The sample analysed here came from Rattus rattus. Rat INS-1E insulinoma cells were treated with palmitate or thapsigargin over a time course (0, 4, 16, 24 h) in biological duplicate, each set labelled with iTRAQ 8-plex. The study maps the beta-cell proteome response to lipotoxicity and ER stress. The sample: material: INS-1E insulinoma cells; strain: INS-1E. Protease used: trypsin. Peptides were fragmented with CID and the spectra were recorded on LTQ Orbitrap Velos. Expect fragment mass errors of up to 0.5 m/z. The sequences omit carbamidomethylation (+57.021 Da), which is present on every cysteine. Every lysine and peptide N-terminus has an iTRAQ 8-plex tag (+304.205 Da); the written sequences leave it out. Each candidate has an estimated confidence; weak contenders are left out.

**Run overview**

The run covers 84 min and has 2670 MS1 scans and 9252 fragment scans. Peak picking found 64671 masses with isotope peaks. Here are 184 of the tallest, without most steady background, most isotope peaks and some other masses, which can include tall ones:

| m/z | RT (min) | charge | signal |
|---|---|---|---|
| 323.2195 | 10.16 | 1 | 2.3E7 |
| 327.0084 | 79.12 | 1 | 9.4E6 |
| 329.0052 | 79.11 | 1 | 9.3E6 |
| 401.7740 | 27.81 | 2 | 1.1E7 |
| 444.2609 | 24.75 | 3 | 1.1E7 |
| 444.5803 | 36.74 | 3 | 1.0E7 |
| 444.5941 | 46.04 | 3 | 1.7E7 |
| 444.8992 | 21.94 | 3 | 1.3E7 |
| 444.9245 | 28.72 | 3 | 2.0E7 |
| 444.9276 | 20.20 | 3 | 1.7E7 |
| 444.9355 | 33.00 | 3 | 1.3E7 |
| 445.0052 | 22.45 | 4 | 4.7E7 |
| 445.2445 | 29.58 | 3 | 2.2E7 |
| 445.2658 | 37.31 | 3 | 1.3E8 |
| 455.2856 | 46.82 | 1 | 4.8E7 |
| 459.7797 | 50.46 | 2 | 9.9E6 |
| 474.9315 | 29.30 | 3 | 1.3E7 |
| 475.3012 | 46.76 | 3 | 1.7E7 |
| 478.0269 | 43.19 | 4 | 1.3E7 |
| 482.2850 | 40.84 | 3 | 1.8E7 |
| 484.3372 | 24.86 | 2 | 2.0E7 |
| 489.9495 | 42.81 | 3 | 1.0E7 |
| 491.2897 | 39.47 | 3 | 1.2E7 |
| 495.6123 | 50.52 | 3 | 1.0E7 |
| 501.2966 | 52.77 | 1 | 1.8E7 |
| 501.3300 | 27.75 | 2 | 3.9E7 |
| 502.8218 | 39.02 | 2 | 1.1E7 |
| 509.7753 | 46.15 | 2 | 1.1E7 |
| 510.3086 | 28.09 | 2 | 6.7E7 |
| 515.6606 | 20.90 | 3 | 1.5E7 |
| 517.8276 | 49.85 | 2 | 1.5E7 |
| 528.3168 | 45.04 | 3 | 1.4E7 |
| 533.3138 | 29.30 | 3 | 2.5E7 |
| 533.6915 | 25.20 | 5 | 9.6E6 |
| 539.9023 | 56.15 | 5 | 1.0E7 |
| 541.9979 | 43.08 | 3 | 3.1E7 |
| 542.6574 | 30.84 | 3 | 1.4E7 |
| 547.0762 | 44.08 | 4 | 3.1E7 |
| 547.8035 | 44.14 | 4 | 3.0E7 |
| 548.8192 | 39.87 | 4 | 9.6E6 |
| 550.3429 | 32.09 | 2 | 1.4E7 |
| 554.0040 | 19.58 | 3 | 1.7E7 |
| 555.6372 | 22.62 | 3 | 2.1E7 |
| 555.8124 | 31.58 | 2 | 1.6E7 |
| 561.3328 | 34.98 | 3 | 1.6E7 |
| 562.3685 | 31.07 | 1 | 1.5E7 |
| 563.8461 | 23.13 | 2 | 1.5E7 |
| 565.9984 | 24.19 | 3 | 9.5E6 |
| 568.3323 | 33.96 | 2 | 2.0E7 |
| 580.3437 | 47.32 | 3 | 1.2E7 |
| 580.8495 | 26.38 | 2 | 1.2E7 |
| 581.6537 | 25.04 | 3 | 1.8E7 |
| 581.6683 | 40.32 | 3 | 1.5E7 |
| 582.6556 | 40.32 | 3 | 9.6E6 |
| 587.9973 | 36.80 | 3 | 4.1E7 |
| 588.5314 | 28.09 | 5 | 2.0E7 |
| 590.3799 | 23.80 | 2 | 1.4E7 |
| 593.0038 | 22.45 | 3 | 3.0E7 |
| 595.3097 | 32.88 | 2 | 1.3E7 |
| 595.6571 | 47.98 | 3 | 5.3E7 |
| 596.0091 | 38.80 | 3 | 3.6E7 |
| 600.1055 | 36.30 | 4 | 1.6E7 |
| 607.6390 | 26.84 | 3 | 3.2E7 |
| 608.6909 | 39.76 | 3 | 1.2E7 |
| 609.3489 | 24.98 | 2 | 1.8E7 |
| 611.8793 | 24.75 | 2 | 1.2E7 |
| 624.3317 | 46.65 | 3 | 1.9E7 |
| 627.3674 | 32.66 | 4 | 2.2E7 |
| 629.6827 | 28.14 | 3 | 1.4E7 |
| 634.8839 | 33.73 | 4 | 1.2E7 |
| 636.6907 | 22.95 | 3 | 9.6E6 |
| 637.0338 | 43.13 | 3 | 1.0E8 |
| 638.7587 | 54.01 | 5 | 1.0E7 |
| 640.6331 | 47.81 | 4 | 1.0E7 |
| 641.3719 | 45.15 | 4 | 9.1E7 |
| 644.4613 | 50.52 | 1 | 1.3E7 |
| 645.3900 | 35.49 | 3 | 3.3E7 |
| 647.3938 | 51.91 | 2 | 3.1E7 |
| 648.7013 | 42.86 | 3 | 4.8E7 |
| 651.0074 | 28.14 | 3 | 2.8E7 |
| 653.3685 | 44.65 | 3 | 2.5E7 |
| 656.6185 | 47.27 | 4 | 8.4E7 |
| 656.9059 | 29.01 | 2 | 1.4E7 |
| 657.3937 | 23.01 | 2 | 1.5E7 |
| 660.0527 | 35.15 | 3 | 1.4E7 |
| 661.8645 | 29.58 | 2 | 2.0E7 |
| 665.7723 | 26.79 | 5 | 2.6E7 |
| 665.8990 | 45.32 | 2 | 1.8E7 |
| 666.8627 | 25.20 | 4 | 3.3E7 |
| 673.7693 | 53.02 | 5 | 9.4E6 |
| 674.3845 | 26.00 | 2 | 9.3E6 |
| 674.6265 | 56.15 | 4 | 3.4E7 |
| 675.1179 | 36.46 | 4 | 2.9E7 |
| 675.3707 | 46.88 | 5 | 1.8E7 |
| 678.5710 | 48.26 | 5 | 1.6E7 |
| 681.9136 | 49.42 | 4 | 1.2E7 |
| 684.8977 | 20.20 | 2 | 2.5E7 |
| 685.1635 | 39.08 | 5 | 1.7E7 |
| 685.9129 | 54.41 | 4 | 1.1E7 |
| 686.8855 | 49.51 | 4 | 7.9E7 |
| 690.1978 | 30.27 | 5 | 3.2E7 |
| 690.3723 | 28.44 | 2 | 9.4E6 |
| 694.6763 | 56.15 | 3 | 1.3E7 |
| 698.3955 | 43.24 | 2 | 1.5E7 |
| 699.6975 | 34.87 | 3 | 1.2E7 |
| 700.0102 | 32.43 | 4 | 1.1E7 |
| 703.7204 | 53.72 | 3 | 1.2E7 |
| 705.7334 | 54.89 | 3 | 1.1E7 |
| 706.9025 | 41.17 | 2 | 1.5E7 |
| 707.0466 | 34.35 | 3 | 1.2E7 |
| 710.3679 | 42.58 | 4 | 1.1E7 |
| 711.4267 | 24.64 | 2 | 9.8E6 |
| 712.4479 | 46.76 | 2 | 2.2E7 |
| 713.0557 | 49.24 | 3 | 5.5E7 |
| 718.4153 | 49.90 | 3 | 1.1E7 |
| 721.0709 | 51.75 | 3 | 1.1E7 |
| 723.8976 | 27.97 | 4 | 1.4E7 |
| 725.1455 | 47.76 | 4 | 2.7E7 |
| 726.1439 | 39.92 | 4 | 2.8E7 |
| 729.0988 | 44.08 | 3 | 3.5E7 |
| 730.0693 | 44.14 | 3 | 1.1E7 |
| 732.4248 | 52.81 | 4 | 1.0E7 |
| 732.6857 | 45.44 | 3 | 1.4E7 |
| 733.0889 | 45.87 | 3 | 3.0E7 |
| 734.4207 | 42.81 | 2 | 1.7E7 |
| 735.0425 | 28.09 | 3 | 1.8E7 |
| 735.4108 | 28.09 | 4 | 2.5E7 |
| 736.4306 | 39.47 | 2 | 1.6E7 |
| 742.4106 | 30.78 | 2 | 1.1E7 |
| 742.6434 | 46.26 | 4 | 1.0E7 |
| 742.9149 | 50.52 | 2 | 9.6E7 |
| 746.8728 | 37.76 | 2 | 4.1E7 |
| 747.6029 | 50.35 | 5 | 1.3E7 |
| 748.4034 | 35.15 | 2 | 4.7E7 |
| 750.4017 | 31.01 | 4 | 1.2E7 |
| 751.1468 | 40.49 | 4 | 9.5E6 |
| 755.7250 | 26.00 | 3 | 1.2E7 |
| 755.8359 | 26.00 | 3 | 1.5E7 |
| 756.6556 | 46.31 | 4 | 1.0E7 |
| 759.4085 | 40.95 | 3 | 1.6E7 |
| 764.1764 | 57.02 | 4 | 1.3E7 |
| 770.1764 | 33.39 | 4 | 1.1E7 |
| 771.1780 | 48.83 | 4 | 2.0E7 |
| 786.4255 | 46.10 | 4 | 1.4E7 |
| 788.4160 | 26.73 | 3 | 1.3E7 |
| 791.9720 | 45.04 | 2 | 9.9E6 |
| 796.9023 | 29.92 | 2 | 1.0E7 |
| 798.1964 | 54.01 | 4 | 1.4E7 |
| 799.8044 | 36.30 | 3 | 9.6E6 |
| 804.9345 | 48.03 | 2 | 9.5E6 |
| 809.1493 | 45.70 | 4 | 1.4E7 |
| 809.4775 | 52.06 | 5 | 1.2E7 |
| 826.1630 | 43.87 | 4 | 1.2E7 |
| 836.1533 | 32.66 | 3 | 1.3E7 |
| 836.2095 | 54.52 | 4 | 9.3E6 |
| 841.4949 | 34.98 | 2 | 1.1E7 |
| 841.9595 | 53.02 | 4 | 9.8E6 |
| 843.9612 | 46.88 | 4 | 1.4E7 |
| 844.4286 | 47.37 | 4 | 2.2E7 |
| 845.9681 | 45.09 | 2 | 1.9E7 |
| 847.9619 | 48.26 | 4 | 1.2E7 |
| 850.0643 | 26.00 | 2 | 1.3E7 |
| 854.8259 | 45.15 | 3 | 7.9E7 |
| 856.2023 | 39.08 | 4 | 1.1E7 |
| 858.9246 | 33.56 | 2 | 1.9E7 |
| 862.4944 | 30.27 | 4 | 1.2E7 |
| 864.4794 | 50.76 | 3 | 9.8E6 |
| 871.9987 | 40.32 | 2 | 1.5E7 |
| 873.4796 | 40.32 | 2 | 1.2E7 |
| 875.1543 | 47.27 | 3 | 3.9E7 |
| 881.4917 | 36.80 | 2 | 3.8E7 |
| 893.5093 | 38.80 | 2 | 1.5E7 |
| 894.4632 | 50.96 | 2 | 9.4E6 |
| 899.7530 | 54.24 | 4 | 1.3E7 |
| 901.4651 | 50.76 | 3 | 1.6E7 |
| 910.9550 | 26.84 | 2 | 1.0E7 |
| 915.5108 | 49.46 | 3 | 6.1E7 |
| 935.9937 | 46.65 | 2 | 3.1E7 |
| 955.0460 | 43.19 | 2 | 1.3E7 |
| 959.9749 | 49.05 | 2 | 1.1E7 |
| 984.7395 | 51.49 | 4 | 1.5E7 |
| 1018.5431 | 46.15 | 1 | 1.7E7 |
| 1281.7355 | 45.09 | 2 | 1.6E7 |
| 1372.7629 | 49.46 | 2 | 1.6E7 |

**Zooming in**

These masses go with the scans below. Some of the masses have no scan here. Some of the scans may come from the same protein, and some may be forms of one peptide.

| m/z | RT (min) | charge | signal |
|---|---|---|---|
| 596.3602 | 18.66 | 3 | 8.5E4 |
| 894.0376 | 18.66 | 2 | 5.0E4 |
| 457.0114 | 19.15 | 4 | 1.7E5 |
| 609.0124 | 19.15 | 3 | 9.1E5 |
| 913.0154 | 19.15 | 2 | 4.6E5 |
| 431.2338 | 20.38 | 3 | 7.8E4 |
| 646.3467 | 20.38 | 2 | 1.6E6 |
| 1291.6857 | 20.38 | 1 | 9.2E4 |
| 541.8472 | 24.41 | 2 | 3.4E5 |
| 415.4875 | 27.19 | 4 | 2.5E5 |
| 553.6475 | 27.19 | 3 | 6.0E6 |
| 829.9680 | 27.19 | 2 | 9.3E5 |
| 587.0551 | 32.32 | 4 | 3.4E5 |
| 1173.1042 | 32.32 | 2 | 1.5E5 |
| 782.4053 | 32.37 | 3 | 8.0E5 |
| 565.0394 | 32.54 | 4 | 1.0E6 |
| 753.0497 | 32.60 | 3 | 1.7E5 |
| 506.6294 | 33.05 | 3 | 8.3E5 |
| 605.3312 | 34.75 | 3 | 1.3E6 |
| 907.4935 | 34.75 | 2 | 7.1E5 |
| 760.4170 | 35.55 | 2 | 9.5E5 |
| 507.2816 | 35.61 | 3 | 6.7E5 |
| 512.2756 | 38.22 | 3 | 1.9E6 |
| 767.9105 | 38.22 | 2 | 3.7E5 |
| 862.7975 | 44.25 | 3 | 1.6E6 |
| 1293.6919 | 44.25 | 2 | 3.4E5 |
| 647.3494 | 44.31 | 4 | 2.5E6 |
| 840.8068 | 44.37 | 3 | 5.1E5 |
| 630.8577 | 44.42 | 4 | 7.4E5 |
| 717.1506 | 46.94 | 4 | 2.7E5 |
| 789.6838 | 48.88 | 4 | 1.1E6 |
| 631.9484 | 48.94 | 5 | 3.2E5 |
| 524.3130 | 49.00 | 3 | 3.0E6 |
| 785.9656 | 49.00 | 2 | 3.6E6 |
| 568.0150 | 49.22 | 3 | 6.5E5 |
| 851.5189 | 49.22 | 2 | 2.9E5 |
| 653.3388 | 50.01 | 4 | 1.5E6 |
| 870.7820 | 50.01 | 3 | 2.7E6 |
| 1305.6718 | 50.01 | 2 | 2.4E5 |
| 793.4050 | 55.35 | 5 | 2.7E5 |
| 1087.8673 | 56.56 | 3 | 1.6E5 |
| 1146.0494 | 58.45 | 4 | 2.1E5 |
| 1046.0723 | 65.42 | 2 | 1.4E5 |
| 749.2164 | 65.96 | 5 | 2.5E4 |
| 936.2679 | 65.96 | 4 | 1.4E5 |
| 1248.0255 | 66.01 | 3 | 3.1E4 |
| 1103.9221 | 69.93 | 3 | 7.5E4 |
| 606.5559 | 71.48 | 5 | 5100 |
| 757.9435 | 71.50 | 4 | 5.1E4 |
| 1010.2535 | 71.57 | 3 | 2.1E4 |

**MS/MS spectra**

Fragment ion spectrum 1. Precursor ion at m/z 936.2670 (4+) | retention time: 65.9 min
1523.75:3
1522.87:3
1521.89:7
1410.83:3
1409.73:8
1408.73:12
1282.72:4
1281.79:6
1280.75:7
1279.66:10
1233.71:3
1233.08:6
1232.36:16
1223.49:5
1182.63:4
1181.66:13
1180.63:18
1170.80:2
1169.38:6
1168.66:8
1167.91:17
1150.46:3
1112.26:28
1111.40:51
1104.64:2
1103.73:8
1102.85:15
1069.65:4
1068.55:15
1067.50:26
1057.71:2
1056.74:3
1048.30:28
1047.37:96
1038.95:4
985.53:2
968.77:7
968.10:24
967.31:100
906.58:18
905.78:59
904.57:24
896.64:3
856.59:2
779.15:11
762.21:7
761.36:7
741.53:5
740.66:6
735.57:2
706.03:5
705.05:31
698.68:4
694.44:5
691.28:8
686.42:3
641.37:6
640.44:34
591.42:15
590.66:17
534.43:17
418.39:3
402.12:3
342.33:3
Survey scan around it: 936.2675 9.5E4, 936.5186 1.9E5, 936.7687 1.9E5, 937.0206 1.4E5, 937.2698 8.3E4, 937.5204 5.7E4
Fragment annotation:
967.31	y(15) 2+
1047.37	y(16) 2+ +C
1111.40	y(17) 2+ +Q
1167.91	y(18) 2+ +I
779.15	y(18) 3+
1232.36	y(19) 2+ +E
418.39	b(1) +L
694.44	b(3) +M(+15.99)E
904.57	b(5) +PI
1067.50	b(6) +Y
534.43	b(6) 2+
1180.63	b(7) +L
1279.66	b(8) +V
640.44	b(8) 2+
1408.73	b(9) +E
705.05	b(9) 2+
1521.89	b(10) +I
905.78	b(12) 2+ +QC
1068.55	b(6) M+1
1280.75	b(8) M+1
1409.73	b(9) M+1
1522.87	b(10) M+1
Interpretation: LM(+15.99)EPIYLVEIQCPEQVVGGIYGVLNRK [good, 90%]
From: Elongation factor 2 (Eef2, P05197, Rattus norvegicus)

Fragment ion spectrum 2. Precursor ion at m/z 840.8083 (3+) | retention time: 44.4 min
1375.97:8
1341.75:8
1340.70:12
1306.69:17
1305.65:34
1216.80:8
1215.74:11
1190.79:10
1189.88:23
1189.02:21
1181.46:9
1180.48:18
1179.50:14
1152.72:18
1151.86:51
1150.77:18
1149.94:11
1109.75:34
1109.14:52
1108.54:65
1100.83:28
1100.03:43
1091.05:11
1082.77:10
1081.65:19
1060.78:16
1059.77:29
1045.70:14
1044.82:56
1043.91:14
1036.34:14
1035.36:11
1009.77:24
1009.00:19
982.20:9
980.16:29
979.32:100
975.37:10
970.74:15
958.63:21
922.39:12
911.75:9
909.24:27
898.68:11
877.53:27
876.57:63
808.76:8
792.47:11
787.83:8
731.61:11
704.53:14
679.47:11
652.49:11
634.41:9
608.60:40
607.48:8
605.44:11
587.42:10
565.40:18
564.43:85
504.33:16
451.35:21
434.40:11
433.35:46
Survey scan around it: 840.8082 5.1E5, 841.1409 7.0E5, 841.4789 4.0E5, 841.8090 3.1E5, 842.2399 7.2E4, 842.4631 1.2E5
Fragment annotation:
451.35	y(1) +K
564.43	y(2) +L
679.47	y(3) +D
792.47	y(4) +L
1059.77	y(7) +PGL
1215.74	y(8) +R
608.60	y(8) 2+
909.24	y(14) 2+
1009.00	y(16) 2+ +TV
1044.82	y(17) 2+ +A
433.35	b(1) +Q
504.33	b(2) +A
605.44	b(3) +T
704.53	b(4) +V
876.57	b(6) +GD
1305.65	b(10)
731.61	b(11) 2+ +R
808.76	b(13) 2+ +PG
979.32	b(16) 2+ +LLD
958.63	y(15) 2+ or b(7)-NH3
434.40	b(1) M+1
565.40	y(2) M+1
877.53	b(6) M+1
1060.78	y(7) M+1
1216.80	y(8) M+1
1306.69	b(10) M+1
Interpretation: QATVGDVNTDRPGLLDLK [firm, 99%]
From: Acyl-CoA-binding protein (Dbi, P11030, Rattus norvegicus)

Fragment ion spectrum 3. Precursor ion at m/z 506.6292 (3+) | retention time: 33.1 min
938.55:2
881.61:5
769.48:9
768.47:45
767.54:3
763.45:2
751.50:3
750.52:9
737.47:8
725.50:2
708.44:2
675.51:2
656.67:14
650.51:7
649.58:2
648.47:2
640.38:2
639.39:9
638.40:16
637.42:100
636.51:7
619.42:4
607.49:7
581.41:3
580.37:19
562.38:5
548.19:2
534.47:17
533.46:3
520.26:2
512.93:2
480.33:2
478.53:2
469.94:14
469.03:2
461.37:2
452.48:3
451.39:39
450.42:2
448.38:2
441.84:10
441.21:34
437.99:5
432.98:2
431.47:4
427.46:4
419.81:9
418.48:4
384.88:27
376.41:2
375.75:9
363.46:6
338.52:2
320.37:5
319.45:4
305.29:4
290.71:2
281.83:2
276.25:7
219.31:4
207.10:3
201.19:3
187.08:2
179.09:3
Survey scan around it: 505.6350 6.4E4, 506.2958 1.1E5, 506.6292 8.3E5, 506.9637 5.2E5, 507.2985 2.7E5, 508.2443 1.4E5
Fragment annotation:
451.39	y(1) +K
580.37	y(2) +E
637.42	y(3) +G
750.52	y(4) +I
768.47	b(4)
384.88	b(4) 2+
881.61	b(5) +I
441.21	b(5) 2+
938.55	b(6) +G
469.94	b(6) 2+
534.47	b(7) 2+ +E
562.38	y(2)-H2O
619.42	y(3)-H2O
375.75	y(4) 2+ or b(4)-H2O 2+
452.48	y(1) M+1
581.41	y(2) M+1
638.40	y(3) M+1
751.50	y(4) M+1
769.48	b(4) M+1
Interpretation: FTNTIGEK [tentative, 50%]; FTNITGEK [speculative, 10%]; something unlisted [tentative, 40%]
The peaks leave doubt about the order of one residue pair.

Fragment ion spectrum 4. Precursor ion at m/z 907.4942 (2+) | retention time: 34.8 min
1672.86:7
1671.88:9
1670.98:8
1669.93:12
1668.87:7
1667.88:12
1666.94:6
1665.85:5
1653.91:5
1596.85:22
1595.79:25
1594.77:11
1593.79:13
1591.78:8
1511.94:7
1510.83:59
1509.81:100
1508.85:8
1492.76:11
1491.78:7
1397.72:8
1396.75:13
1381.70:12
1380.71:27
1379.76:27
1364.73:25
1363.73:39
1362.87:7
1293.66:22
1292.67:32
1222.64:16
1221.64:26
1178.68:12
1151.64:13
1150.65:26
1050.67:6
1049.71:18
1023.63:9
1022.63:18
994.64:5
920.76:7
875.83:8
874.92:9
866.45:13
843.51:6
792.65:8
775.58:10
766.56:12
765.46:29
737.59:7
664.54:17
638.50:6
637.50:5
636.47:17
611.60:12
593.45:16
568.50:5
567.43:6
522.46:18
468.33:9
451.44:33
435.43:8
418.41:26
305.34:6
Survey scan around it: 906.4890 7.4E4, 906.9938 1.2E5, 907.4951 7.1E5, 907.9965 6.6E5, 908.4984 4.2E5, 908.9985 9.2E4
Fragment annotation:
451.44	y(1) +K
522.46	y(2) +A
593.45	y(3) +A
664.54	y(4) +A
792.65	y(5) +Q
920.76	y(6) +Q
1049.71	y(7) +E
1178.68	y(8) +E
1396.75	y(9) +W(+31.99)
418.41	b(1) +L
636.47	b(2) +W(+31.99)
765.46	b(3) +E
1022.63	b(5) +EQ
1150.65	b(6) +Q
1221.64	b(7) +A
1292.67	b(8) +A
1363.73	b(9) +A
775.58	y(5)-NH3
1379.76	y(9)-NH3
737.59	a(3)
866.45	a(4)
994.64	a(5)
637.50	b(2) M+1
766.56	b(3) M+1
1023.63	b(5) M+1
1050.67	y(7) M+1
1151.64	b(6) M+1
1222.64	b(7) M+1
1293.66	b(8) M+1
1364.73	b(9) M+1
1380.71	y(9)-NH3 M+1
1397.72	y(9) M+1
Interpretation: LW(+31.99)EEQQAAAK [good, 90%]
From: Glucosidase 2 subunit beta (Prkcsh, F7EM53, Rattus norvegicus)

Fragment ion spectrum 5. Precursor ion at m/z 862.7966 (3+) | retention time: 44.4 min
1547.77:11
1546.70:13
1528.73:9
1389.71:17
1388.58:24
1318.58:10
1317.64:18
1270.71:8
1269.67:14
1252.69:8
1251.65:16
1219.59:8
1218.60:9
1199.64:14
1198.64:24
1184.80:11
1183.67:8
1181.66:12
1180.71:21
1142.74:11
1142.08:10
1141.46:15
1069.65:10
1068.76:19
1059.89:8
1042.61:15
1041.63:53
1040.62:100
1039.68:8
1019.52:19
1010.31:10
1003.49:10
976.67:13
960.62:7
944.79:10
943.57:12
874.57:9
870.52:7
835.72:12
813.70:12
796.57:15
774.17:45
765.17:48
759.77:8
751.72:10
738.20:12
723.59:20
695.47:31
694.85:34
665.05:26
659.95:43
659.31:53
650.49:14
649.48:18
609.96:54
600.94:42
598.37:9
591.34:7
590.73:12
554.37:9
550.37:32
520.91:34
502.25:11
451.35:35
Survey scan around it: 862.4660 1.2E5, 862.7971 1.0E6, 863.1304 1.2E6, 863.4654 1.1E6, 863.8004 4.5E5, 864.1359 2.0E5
Fragment annotation:
451.35	y(1) +K
550.37	y(2) +V
649.48	y(3) +V
796.57	y(4) +F
943.57	y(5) +M(+15.99)
1040.62	y(6) +P
520.91	y(6) 2+
1198.64	y(8) +GT
1269.67	y(9) +A
598.37	b(3) +GHV
874.57	b(5) +FE
1003.49	b(6) +E
502.25	b(6) 2+
1218.60	b(8) +SQ
609.96	b(8) 2+
1317.64	b(9) +V
659.31	b(9) 2+
1388.58	b(10) +A
694.85	b(10) 2+
723.59	b(11) 2+ +G
1546.70	b(12) +T
774.17	b(12) 2+
1068.76	b(17) 2+
1180.71	y(8)-H2O
1528.73	b(12)-H2O
765.17	b(12)-H2O 2+
960.62	b(15)-H2O 2+
1041.63	y(6) M+1
1199.64	y(8) M+1
1219.59	b(8) M+1
1270.71	y(9) M+1
1318.58	b(9) M+1
1389.71	b(10) M+1
1547.77	b(12) M+1
Interpretation: GHVFEESQVAGTPM(+15.99)FVVK [firm, 99%]
From: Elongation factor 2 (Eef2, P05197, Rattus norvegicus)

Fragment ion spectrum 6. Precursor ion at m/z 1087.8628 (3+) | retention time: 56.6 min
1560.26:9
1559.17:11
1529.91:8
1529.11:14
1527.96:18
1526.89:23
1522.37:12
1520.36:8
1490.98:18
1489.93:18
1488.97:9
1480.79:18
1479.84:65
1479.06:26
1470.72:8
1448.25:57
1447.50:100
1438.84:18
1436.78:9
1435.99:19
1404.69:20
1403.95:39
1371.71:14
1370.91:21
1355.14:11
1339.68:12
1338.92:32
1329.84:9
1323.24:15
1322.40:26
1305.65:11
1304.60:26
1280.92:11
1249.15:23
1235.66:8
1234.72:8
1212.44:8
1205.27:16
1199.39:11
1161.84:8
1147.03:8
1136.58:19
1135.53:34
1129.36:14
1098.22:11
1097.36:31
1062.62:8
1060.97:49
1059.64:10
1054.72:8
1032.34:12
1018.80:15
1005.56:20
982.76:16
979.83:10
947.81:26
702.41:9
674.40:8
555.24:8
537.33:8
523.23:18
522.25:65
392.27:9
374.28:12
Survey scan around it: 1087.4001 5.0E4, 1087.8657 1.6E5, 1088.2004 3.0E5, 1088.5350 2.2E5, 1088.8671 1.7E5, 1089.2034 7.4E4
Fragment annotation:
522.25	y(4)
1199.39	y(10)
979.83	y(16) 2+
1129.36	y(19) 2+ +GIE
1280.92	y(22) 2+ +SSE
392.27	b(1) +S
555.24	b(2) +Y
702.41	b(3) +F
1005.56	b(6) +SSE
1062.62	b(7) +G
1304.60	b(9) +IE
982.76	b(14) 2+
1032.34	b(15) 2+ +V
1370.91	b(21) 2+
537.33	b(2)-H2O
674.40	a(3)
523.23	y(4) M+1
1305.65	b(9) M+1
Interpretation: SYFSSEGIEYNIIRVPM(+15.99)ASCDFSIR [good, 90%]
From: Glucosylceramidase (Gba1, B2RYC9, Rattus norvegicus)

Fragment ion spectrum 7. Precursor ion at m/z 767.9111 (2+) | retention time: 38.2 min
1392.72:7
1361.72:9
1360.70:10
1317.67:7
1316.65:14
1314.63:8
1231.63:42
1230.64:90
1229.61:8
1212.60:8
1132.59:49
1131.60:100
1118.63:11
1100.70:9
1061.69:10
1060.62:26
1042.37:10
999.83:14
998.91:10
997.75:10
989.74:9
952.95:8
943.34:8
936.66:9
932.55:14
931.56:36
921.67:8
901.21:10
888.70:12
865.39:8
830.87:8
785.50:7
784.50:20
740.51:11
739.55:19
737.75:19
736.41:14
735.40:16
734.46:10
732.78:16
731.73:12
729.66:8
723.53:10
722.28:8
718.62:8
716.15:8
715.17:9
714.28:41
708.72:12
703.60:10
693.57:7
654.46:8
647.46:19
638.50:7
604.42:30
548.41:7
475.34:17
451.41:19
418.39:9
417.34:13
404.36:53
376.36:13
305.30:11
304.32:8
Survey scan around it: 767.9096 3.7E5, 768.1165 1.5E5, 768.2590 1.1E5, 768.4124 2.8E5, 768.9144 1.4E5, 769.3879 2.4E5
Fragment annotation:
304.32	y(2) +ER
417.34	y(3) +L
647.46	y(5) +TE
784.50	y(6) +H
931.56	y(7) +F
1060.62	y(8) +E
1131.60	y(9) +A
404.36	b(1) +V
475.34	b(2) +A
604.42	b(3) +E
888.70	b(5) +FH
989.74	b(6) +T
1118.63	b(7) +E
1360.70	b(9) +LE
1100.70	b(7)-H2O
376.36	a(1)
723.53	a(4)
785.50	y(6) M+1
932.55	y(7) M+1
1061.69	y(8) M+1
1132.59	y(9) M+1
1361.72	b(9) M+1
Interpretation: VAEFHTELER [firm, 99%]
From: 26S proteasome non-ATPase regulatory subunit 8 (Psmd8, F1LMQ3, Rattus norvegicus)

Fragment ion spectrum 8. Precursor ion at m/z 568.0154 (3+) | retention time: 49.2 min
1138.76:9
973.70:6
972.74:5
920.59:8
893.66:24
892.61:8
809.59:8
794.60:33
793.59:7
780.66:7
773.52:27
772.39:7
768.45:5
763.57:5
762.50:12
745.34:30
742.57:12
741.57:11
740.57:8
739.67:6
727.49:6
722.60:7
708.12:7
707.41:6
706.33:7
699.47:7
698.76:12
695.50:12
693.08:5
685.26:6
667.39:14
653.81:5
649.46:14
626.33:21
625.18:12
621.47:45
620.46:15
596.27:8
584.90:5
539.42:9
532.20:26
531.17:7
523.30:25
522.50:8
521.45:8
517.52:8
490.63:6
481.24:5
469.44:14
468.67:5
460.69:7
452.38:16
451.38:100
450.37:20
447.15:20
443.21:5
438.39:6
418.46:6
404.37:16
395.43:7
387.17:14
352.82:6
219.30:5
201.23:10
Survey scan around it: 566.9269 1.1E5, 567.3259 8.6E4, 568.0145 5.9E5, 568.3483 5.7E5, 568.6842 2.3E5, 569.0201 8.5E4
Fragment annotation:
451.38	y(1) +K
621.47	y(3) +GL
722.60	y(4) +T
809.59	y(5) +S
404.37	b(1) +V
695.50	b(4) +FSG
794.60	b(5) +V
893.66	b(6) +V
1138.76	b(9) +STG
626.33	b(10) 2+ +L
620.46	b(3)-H2O
438.39	b(6)-H2O 2+
452.38	y(1) M+1
Interpretation: VFSGVVSTGLK [firm, 99%]
From: Elongation factor 2 (Eef2, P05197, Rattus norvegicus)

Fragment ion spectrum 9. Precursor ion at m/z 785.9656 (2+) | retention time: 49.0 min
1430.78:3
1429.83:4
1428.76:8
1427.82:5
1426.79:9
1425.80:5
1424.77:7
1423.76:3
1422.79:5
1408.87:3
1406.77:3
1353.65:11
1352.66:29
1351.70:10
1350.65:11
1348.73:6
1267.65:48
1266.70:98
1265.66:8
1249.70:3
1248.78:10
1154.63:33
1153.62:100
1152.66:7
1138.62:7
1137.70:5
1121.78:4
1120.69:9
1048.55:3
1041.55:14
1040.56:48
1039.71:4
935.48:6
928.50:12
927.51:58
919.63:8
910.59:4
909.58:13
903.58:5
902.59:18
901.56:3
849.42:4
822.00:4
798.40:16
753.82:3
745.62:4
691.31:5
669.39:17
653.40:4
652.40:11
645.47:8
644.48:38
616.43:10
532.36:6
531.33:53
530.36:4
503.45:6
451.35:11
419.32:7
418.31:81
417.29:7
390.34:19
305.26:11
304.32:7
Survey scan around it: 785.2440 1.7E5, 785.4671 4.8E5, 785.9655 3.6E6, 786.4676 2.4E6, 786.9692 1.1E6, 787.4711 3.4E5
Fragment annotation:
451.35	y(1) +K
669.39	y(2) +W(+31.99)
798.40	y(3) +E
927.51	y(4) +E
1040.56	y(5) +I
1153.62	y(6) +L
418.31	b(1) +I
531.33	b(2) +L
644.48	b(3) +I
902.59	b(5) +EE
1120.69	b(6) +W(+31.99)
652.40	y(2)-NH3
390.34	a(1)
503.45	a(2)
616.43	a(3)
419.32	b(1) M+1
532.36	b(2) M+1
645.47	b(3) M+1
653.40	y(2)-NH3 M+1
903.58	b(5) M+1
928.50	y(4) M+1
1041.55	y(5) M+1
1121.78	b(6) M+1
1154.63	y(6) M+1
Interpretation: ILIEEW(+31.99)K [good, 90%]
From: Glucosidase 2 subunit beta (Prkcsh, F7EM53, Rattus norvegicus)

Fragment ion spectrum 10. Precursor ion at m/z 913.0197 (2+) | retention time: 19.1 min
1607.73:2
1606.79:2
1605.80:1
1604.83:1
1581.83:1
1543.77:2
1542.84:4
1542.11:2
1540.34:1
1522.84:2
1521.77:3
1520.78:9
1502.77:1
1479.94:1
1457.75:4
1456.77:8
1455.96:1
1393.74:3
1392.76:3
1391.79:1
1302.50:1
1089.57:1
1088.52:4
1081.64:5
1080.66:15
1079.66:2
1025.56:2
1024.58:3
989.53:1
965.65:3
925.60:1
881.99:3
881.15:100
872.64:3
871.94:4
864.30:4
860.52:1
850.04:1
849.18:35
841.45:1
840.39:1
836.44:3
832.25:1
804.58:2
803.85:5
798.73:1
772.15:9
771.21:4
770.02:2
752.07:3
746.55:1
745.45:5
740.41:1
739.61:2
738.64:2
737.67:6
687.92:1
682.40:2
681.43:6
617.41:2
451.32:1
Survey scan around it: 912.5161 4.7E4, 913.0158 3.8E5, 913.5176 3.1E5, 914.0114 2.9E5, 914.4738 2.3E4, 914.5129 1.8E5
Fragment annotation:
451.32	y(1) +K
745.45	y(3) +M(+15.99)M(+15.99)
1088.52	y(6) +VED
737.67	b(1) +K
965.65	b(3) +VE
1080.66	b(4) +D
738.64	b(1) M+1
746.55	y(3) M+1
1081.64	b(4) M+1
1089.57	y(6) M+1
Interpretation: KVEDM(+15.99)M(+15.99)K [good, 90%]
From: Elongation factor 2 (Eef2, P05197, Rattus norvegicus)

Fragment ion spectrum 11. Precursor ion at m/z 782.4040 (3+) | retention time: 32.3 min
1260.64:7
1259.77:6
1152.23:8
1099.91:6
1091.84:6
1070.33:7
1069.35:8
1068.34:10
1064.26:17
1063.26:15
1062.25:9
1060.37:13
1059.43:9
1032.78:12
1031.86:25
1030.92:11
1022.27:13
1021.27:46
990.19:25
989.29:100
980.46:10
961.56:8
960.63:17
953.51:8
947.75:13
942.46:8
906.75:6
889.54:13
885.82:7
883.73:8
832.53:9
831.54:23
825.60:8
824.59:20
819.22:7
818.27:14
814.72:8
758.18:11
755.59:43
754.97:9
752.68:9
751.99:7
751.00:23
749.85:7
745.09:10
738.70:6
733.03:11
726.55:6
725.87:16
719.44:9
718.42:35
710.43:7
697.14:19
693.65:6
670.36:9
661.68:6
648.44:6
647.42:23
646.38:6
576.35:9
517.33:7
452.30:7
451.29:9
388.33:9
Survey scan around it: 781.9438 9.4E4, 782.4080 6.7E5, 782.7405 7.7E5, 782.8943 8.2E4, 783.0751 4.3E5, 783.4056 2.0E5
Fragment annotation:
576.35	y(4)
647.42	y(5) +A
718.42	y(6) +A
831.54	y(7) +L
960.63	y(8) +E
697.14	y(9) 2+ +K
947.75	y(13) 2+
710.43	b(3) +M(+15.99)EE
824.59	b(4) +N
953.51	b(5) +E
693.65	b(6) 2+ +K
758.18	b(7) 2+ +E
814.72	b(8) 2+ +L
885.82	b(10) 2+ +AA
752.68	y(10)-H2O 2+
648.44	y(5) M+1
719.44	y(6) M+1
825.60	b(4) M+1
832.53	y(7) M+1
961.56	y(8) M+1
Interpretation: M(+15.99)EENEKELAACQLR [firm, 99%]
From: Kinesin-1 heavy chain (Kif5b, Q2PQA9, Rattus norvegicus)

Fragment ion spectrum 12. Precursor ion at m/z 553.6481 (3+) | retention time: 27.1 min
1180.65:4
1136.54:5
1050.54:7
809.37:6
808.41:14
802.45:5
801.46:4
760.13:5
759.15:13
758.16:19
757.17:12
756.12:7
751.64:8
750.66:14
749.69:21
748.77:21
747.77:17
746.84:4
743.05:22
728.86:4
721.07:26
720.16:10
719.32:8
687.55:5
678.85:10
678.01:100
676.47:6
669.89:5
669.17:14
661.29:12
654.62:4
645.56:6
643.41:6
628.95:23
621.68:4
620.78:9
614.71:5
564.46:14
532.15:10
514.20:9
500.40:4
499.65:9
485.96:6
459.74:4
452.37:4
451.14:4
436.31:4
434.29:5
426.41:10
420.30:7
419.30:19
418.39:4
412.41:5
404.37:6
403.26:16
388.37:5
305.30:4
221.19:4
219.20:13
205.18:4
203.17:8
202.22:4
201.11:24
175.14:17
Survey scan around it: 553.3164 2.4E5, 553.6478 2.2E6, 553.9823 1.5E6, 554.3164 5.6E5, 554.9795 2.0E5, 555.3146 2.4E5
Fragment annotation:
175.14	y(1) +R
403.26	y(3) +VE
532.15	y(4) +E
661.29	y(5) +E
808.41	y(6) +F
620.78	y(7) 2+ +K
419.30	b(1) +N
426.41	b(2) 2+ +K
564.46	b(4) 2+ +FE
628.95	b(5) 2+ +E
678.01	b(6) 2+ +V
743.05	b(7) 2+ +E
404.37	y(3) M+1
420.30	b(1) M+1
809.37	y(6) M+1
Interpretation: NKFEEVER [firm, 99%]
From: Glucosidase 2 subunit beta (Prkcsh, F7EM53, Rattus norvegicus)

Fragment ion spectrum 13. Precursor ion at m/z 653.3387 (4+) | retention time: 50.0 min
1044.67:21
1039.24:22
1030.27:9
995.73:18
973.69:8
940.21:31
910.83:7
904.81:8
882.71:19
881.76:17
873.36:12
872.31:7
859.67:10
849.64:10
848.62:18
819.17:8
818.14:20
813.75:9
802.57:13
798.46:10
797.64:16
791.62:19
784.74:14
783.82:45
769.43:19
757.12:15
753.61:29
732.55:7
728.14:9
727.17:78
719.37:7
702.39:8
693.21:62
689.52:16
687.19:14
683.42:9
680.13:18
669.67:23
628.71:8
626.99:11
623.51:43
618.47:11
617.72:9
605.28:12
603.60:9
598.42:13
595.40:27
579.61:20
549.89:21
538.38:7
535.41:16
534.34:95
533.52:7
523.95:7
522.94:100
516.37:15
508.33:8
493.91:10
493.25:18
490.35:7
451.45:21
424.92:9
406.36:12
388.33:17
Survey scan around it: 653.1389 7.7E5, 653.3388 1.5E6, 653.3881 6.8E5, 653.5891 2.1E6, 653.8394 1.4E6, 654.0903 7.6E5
Fragment annotation:
451.45	y(1) +K
598.42	y(2) +F
623.51	y(7) 2+
680.13	y(8) 2+ +L
753.61	y(9) 2+ +M(+15.99)
818.14	y(10) 2+ +E
882.71	y(11) 2+ +E
940.21	y(12) 2+ +D
1039.24	y(14) 2+ +PT
693.21	y(14) 3+
406.36	b(1) +T
534.34	b(2) +Q
732.55	b(4) +PT
683.42	b(9) 2+
757.12	b(10) 2+ +F
813.75	b(11) 2+ +I
516.37	b(2)-H2O
626.99	b(8) 2+ or y(12) 3+
535.41	b(2) M+1
Interpretation: TQPTDEEM(+15.99)LFIYSHFK [firm, 99%]
From: Acyl-CoA-binding protein (Dbi, P11030, Rattus norvegicus)

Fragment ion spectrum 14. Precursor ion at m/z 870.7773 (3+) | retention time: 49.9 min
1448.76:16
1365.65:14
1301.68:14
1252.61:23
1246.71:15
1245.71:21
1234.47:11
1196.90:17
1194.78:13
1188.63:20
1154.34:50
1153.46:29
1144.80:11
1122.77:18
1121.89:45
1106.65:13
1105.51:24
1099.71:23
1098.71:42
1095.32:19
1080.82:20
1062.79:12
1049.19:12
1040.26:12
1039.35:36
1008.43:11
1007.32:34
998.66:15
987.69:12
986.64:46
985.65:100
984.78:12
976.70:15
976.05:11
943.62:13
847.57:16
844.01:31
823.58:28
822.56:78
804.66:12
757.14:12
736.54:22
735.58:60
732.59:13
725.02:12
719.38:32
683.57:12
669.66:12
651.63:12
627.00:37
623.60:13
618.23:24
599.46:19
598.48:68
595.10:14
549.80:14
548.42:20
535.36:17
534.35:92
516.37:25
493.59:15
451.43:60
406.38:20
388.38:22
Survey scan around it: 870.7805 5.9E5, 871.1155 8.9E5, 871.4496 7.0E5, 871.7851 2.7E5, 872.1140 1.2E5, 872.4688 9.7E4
The same neutral mass as scan 13, at another charge and at about the same time. Shared peaks include scan 13's b(2), b(4), b(9) 2+, b(10) 2+, y(1), y(2), y(7) 2+ and y(14) 2+.
Fragment annotation:
451.43	y(1) +K
598.48	y(2) +F
735.58	y(3) +H
822.56	y(4) +S
985.65	y(5) +Y
493.59	y(5) 2+
1098.71	y(6) +I
1245.71	y(7) +F
623.60	y(7) 2+
1039.35	y(14) 2+
406.38	b(1) +T
534.35	b(2) +Q
732.59	b(4) +PT
847.57	b(5) +D
976.70	b(6) +E
1105.51	b(7) +E
1252.61	b(8) +M(+15.99)
627.00	b(8) 2+
1365.65	b(9) +L
683.57	b(9) 2+
757.14	b(10) 2+ +F
1007.32	b(14) 2+
1080.82	b(15) 2+ +F
516.37	b(2)-H2O
535.36	b(2) M+1
599.46	y(2) M+1
736.54	y(3) M+1
823.58	y(4) M+1
986.64	y(5) M+1
1099.71	y(6) M+1
1106.65	b(7) M+1
1246.71	y(7) M+1
Interpretation: TQPTDEEM(+15.99)LFIYSHFK [firm, 99%]
From: Acyl-CoA-binding protein (Dbi, P11030, Rattus norvegicus)

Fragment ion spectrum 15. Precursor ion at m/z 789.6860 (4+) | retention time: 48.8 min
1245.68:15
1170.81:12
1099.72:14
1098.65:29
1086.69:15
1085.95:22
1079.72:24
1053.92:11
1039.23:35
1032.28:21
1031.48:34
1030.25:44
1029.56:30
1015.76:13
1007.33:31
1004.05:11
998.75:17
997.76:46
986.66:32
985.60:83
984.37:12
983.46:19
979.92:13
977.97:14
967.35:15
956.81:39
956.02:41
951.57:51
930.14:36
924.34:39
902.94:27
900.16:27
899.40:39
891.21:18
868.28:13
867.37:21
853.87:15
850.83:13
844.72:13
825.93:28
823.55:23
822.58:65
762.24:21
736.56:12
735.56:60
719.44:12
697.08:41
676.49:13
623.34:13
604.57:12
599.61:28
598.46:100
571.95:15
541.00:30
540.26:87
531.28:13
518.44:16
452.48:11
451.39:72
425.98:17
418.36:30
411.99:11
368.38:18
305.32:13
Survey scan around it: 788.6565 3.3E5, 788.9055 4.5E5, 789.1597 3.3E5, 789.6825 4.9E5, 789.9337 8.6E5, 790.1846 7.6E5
Relative to scan 13, this peptide measures about 545.39 Da heavier. Shared peaks include that scan's y(1), y(2) and y(14) 2+. Moved by the same mass, divided by the ion's charge: that scan's b(1) to 951.57 (b(3) here), b(2) to 1079.72 (b(4) here), b(9) 2+ to 956.02 (b(11) 2+ here), b(10) 2+ to 1029.56 (b(12) 2+ here).
Fragment annotation:
451.39	y(1) +K
598.46	y(2) +F
735.56	y(3) +H
368.38	y(3) 2+
822.58	y(4) +S
411.99	y(4) 2+
985.60	y(5) +Y
1098.65	y(6) +I
1245.68	y(7) +F
1039.23	y(14) 2+
418.36	b(1) +L
425.98	b(2) 2+ +K
951.57	b(3) +T
1079.72	b(4) +Q
697.08	b(7) 2+ +PTD
825.93	b(9) 2+ +EE
899.40	b(10) 2+ +M(+15.99)
956.02	b(11) 2+ +L
1029.56	b(12) 2+ +F
452.48	y(1) M+1
599.61	y(2) M+1
736.56	y(3) M+1
823.55	y(4) M+1
986.66	y(5) M+1
1099.72	y(6) M+1
Interpretation: LKTQPTDEEM(+15.99)LFIYSHFK [firm, 99%]
From: Acyl-CoA-binding protein (Dbi, P11030, Rattus norvegicus)

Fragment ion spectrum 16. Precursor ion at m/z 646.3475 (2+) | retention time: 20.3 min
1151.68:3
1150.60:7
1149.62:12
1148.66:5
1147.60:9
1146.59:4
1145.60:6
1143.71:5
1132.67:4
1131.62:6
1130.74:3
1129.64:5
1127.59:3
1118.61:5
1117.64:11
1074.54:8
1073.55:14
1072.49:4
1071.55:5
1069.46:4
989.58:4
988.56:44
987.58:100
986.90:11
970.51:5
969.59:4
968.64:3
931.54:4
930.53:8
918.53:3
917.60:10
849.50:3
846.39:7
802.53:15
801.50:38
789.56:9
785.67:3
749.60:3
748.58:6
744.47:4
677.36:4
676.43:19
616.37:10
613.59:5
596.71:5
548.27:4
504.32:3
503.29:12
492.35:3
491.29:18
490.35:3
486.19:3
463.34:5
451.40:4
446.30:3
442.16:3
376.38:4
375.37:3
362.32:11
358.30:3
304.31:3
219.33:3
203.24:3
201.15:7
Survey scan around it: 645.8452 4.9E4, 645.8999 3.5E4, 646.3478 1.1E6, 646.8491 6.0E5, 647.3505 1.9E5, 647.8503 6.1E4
Fragment annotation:
304.31	y(2) +ER
375.37	y(3) +A
446.30	y(4) +A
503.29	y(5) +G
616.37	y(6) +L
744.47	y(7) +Q
801.50	y(8) +G
930.53	y(9) +E
362.32	b(1) +G
491.29	b(2) +E
548.27	b(3) +G
676.43	b(4) +Q
789.56	b(5) +L
917.60	b(7) +GA
1117.64	b(9) +AE
358.30	y(3)-NH3
486.19	y(5)-NH3
970.51	b(8)-H2O
463.34	a(2)
492.35	b(2) M+1
504.32	y(5) M+1
677.36	b(4) M+1
802.53	y(8) M+1
918.53	b(7) M+1
931.54	y(9) M+1
1118.61	b(9) M+1
Interpretation: GEGQLGAAER [firm, 99%]
From: Elongation factor 2 (Eef2, P05197, Rattus norvegicus)

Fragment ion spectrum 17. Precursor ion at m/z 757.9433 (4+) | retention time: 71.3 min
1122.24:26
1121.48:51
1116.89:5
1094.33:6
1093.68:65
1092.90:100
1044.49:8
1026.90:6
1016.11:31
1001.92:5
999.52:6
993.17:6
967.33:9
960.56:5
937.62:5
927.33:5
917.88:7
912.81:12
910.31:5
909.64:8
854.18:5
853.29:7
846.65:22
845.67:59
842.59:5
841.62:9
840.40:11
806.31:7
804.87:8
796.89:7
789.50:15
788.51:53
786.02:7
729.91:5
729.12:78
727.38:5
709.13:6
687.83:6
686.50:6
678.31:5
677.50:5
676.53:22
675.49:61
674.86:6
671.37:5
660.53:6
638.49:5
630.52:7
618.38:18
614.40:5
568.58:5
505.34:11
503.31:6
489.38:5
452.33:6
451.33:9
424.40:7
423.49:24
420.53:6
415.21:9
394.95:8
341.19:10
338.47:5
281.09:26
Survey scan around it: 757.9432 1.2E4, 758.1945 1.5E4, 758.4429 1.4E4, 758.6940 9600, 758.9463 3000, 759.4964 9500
Fragment annotation:
727.38	y(3) +KLY
489.38	y(5) 2+ +HL
967.33	y(14) 2+
1092.90	y(17) 2+ +PGP
729.12	y(17) 3+
1121.48	y(18) 2+ +G
505.34	b(2) +TV
618.38	b(3) +L
675.49	b(4) +G
788.51	b(5) +I
394.95	b(5) 2+
845.67	b(6) +G
423.49	b(6) 2+
999.52	b(8) +PG
960.56	y(5)-NH3
676.53	b(4) M+1
789.50	b(5) M+1
846.65	b(6) M+1
Interpretation: TVLGIGPGPVELIDEVTGHLKLY [firm, 99%]
From: Peptidyl-tRNA hydrolase 2, mitochondrial (Ptrh2, F6S1A7, Rattus norvegicus)

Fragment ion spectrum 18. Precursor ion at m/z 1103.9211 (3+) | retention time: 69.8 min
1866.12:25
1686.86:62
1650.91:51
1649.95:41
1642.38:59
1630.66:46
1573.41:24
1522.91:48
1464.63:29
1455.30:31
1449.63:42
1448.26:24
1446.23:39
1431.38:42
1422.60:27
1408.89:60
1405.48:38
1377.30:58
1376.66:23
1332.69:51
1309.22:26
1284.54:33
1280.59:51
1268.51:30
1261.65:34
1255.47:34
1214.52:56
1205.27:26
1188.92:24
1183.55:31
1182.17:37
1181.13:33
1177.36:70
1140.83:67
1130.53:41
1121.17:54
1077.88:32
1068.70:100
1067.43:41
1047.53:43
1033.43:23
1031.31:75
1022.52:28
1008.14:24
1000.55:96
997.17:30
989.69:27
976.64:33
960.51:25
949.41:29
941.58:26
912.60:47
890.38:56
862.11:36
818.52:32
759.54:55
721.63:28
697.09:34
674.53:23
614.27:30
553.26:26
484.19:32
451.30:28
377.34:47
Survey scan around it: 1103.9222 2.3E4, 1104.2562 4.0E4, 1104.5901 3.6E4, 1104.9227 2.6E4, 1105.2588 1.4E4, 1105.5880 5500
Fragment annotation:
721.63	y(6)
1047.53	y(10)
1067.43	b(6)
1408.89	b(9) +LVE
1649.95	b(11) +IQ
1376.66	b(21) 2+
1405.48	b(22) 2+ +G
1650.91	b(11) M+1
Interpretation: LM(+15.99)EPIYLVEIQCPEQVVGGIYGVLNR [tentative, 60%]; something unlisted [tentative, 40%]
From: Elongation factor 2 (Eef2, P05197, Rattus norvegicus), if the peptide is right

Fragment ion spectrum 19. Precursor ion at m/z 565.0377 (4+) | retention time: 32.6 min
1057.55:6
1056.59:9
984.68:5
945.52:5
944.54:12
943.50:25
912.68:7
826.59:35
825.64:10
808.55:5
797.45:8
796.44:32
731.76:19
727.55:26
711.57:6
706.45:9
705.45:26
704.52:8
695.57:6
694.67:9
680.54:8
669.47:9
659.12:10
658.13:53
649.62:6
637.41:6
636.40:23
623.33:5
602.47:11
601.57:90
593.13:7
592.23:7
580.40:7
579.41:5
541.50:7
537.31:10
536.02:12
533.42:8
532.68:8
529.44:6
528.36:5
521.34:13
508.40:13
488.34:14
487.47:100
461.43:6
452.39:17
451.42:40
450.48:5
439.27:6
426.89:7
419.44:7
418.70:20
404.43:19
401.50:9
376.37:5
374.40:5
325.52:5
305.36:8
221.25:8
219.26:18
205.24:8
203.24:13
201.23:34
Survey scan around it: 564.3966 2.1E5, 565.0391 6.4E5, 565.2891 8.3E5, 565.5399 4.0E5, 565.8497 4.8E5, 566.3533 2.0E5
Fragment annotation:
451.42	y(1) +K
508.40	y(2) +G
487.47	y(6) 2+
601.57	y(8) 2+ +LD
401.50	y(8) 3+
658.13	y(9) 2+ +I
731.76	y(10) 2+ +F
521.34	b(2) +SE
636.40	b(3) +D
796.44	b(4) +C
943.50	b(5) +F
1056.59	b(6) +I
711.57	b(9) 2+ +LDH
637.41	b(3) M+1
797.45	b(4) M+1
944.54	b(5) M+1
1057.55	b(6) M+1
Interpretation: SEDCFILDHGRDGK [firm, 99%]
From: Gelsolin (Gsn, Q68FP1, Rattus norvegicus)

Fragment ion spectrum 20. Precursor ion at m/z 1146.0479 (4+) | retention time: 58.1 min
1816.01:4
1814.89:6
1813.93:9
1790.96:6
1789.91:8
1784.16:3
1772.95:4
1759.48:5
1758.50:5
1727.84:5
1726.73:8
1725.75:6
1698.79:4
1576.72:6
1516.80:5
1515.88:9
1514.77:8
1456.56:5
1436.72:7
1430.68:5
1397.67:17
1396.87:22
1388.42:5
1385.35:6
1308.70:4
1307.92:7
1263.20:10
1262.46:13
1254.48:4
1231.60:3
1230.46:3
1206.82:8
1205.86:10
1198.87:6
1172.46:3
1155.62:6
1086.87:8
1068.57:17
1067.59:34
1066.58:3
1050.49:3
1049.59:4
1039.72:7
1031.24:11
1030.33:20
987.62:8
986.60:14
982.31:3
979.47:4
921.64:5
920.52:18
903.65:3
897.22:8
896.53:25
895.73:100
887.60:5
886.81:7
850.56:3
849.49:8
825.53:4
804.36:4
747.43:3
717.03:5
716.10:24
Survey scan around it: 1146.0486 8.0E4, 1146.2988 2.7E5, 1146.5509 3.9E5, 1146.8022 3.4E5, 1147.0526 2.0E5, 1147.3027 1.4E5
Fragment annotation:
986.60	y(9)
1430.68	y(13)
716.10	y(13) 2+
1789.91	y(16) +PFD
895.73	y(16) 2+
1030.33	y(19) 2+ +PGD
1086.87	y(20) 2+ +L
1515.88	y(26) 2+
849.49	b(6)
920.52	b(7) +A
1067.59	b(8) +F
1698.79	b(13)
1813.93	b(14) +D
1205.86	b(18) 2+
1262.46	b(19) 2+ +L
1396.87	b(22) 2+ +PGD
1772.95	y(16)-NH3
1049.59	b(8)-H2O
850.56	b(6) M+1
921.64	b(7) M+1
987.62	y(9) M+1
1068.57	b(8) M+1
1790.96	y(16) M+1
1814.89	b(14) M+1
Interpretation: SNTGGQAFPQCVFDHW(+31.99)QILPGDPFDNSSRPSQVVAETR [speculative, 35%]; something unlisted [fair, 65%]
From: Elongation factor 2 (Eef2, P05197, Rattus norvegicus), if the peptide is right

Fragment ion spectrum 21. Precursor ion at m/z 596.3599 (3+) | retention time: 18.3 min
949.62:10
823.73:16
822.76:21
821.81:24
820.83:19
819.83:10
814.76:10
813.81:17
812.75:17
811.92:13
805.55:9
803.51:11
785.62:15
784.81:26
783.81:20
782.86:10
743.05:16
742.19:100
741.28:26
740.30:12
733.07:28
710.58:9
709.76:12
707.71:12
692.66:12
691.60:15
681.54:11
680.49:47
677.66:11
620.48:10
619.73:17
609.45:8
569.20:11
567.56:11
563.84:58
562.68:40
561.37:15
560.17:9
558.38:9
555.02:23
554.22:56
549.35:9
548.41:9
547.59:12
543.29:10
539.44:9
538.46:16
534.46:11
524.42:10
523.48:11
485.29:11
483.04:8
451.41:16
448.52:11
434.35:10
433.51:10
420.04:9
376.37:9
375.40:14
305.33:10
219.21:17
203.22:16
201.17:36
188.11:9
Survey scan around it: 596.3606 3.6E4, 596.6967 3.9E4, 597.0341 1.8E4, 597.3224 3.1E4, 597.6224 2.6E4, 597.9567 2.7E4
Fragment annotation:
451.41	y(1) +K
538.46	y(2) +S
609.45	y(3) +A
680.49	y(4) +A
949.62	y(7) +GPD
691.60	y(8) 2+ +K
420.04	b(2) 2+ +TK
448.52	b(3) 2+ +G
554.22	b(5) 2+ +PD
681.54	y(4) M+1
Interpretation: TKGPDAASK [firm, 98%]
From: 26S proteasome regulatory subunit 4 (Psmc1, P62193, Rattus norvegicus)

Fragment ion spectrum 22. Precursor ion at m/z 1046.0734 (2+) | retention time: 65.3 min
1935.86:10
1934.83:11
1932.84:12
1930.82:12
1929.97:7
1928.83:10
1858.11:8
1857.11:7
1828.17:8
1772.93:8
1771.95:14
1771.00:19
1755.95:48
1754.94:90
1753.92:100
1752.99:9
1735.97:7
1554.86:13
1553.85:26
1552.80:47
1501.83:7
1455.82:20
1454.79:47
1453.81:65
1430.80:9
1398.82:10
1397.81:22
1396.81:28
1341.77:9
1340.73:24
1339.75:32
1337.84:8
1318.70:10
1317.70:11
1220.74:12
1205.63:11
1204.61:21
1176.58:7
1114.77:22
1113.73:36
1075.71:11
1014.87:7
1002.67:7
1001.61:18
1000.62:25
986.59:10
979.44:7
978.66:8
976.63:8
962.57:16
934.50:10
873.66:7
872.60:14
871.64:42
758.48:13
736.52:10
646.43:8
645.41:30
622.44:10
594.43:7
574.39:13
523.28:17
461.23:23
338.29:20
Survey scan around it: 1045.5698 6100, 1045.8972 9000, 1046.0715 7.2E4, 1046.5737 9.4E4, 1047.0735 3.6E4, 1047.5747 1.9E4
Fragment annotation: no assignments
Interpretation: unassigned

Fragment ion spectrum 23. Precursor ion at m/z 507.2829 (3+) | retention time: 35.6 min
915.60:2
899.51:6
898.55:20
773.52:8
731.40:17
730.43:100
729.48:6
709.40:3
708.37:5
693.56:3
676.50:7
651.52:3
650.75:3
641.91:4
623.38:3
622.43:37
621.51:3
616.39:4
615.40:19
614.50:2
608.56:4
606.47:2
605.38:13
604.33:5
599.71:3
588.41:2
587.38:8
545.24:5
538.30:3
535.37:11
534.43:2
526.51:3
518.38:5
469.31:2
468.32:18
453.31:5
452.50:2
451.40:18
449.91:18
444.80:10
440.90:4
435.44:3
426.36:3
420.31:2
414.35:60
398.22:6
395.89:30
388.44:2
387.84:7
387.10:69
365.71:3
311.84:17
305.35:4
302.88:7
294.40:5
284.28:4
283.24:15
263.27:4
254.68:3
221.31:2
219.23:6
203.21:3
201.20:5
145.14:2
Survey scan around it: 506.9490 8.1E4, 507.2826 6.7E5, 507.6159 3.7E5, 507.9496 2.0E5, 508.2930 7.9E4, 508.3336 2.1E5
Fragment annotation:
451.40	y(1) +K
622.43	y(3) +NG
311.84	y(3) 2+
693.56	y(4) +A
395.89	y(5) 2+ +P
453.31	y(6) 2+ +D
468.32	b(1) +Y
615.40	b(2) +F
730.43	b(3) +D
414.35	b(4) 2+ +P
898.55	b(5) +A
449.91	b(5) 2+
535.37	b(7) 2+ +NG
605.38	y(3)-NH3
587.38	a(2)
452.50	y(1) M+1
469.31	b(1) M+1
606.47	y(3)-NH3 M+1
616.39	b(2) M+1
623.38	y(3) M+1
731.40	b(3) M+1
899.51	b(5) M+1
Interpretation: YFDPANGK [firm, 99%]
From: Elongation factor 2 (Eef2, P05197, Rattus norvegicus)

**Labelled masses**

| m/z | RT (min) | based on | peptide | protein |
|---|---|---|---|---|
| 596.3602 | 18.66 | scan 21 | TKGPDAASK | Psmc1 |
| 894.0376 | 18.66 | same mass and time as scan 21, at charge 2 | TKGPDAASK | Psmc1 |
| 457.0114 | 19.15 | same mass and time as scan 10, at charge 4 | KVEDM(+15.99)M(+15.99)K | Eef2 |
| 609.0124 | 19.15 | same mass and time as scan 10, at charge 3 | KVEDM(+15.99)M(+15.99)K | Eef2 |
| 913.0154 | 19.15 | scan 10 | KVEDM(+15.99)M(+15.99)K | Eef2 |
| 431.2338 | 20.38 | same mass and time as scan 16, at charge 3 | GEGQLGAAER | Eef2 |
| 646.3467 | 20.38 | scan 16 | GEGQLGAAER | Eef2 |
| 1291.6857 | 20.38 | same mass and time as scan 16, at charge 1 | GEGQLGAAER | Eef2 |
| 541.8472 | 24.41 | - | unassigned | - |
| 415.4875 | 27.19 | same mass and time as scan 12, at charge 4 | NKFEEVER | Prkcsh |
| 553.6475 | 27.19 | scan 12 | NKFEEVER | Prkcsh |
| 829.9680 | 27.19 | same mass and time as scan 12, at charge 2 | NKFEEVER | Prkcsh |
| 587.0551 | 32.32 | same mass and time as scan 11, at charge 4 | M(+15.99)EENEKELAACQLR | Kif5b |
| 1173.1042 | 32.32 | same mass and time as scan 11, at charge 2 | M(+15.99)EENEKELAACQLR | Kif5b |
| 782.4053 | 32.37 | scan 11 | M(+15.99)EENEKELAACQLR | Kif5b |
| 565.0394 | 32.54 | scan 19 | SEDCFILDHGRDGK | Gsn |
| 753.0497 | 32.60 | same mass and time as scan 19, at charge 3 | SEDCFILDHGRDGK | Gsn |
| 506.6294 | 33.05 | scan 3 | FTNTIGEK (only a guess) | - |
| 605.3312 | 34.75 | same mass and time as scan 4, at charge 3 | LW(+31.99)EEQQAAAK | Prkcsh |
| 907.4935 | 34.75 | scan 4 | LW(+31.99)EEQQAAAK | Prkcsh |
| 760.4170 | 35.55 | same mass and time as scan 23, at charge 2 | YFDPANGK | Eef2 |
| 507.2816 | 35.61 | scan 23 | YFDPANGK | Eef2 |
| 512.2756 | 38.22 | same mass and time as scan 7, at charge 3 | VAEFHTELER | Psmd8 |
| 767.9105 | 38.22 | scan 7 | VAEFHTELER | Psmd8 |
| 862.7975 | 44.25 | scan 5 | GHVFEESQVAGTPM(+15.99)FVVK | Eef2 |
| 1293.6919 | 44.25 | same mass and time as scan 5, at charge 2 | GHVFEESQVAGTPM(+15.99)FVVK | Eef2 |
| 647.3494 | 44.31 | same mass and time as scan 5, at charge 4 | GHVFEESQVAGTPM(+15.99)FVVK | Eef2 |
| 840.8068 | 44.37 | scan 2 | QATVGDVNTDRPGLLDLK | Dbi |
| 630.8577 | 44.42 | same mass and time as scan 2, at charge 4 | QATVGDVNTDRPGLLDLK | Dbi |
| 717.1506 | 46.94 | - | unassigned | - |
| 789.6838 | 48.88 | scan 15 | LKTQPTDEEM(+15.99)LFIYSHFK | Dbi |
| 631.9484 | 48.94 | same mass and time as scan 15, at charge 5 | LKTQPTDEEM(+15.99)LFIYSHFK | Dbi |
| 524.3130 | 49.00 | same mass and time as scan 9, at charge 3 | ILIEEW(+31.99)K | Prkcsh |
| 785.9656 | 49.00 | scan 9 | ILIEEW(+31.99)K | Prkcsh |
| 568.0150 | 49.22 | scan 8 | VFSGVVSTGLK | Eef2 |
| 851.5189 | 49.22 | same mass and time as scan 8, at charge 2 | VFSGVVSTGLK | Eef2 |
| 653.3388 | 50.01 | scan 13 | TQPTDEEM(+15.99)LFIYSHFK | Dbi |
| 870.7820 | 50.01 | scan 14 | TQPTDEEM(+15.99)LFIYSHFK | Dbi |
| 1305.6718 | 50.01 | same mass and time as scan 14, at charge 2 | TQPTDEEM(+15.99)LFIYSHFK | Dbi |
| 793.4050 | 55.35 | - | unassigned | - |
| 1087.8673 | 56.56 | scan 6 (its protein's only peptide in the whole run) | SYFSSEGIEYNIIRVPM(+15.99)ASCDFSIR | Gba1 (rests on one peptide) |
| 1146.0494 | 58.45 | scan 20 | SNTGGQAFPQCVFDHW(+31.99)QILPGDPFDNSSRPSQVVAETR (only a guess) | Eef2, if the peptide is right |
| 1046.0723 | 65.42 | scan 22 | unassigned | - |
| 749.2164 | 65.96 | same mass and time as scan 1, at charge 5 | LM(+15.99)EPIYLVEIQCPEQVVGGIYGVLNRK | Eef2 |
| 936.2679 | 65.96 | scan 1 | LM(+15.99)EPIYLVEIQCPEQVVGGIYGVLNRK | Eef2 |
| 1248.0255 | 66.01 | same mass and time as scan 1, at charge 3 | LM(+15.99)EPIYLVEIQCPEQVVGGIYGVLNRK | Eef2 |
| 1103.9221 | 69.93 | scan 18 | LM(+15.99)EPIYLVEIQCPEQVVGGIYGVLNR (uncertain) | Eef2, if the peptide is right |
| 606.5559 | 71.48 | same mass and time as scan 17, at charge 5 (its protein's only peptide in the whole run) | TVLGIGPGPVELIDEVTGHLKLY | Ptrh2 (rests on one peptide) |
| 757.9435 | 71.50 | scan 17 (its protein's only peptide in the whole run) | TVLGIGPGPVELIDEVTGHLKLY | Ptrh2 (rests on one peptide) |
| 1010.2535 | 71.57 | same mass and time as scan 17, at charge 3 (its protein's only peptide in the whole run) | TVLGIGPGPVELIDEVTGHLKLY | Ptrh2 (rests on one peptide) |

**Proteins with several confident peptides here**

- Scans 1, 5, 8, 10, 16 and 23: 6 peptides of Elongation factor 2 (Eef2, P05197, Rattus norvegicus). These scans cover residues 240-249, 252-258, 265-272, 416-426, 740-766 and 768-785 of its 858 residues. Scans 18 and 20 may belong here too.
- Scans 2, 13, 14 and 15: 3 peptides of Acyl-CoA-binding protein (Dbi, P11030, Rattus norvegicus). These scans cover residues 16-51 of its 87 residues.
- Scans 4, 9 and 12: 3 peptides of Glucosidase 2 subunit beta (Prkcsh, F7EM53, Rattus norvegicus). These scans cover residues 142-148, 196-205 and 372-379 of its 525 residues.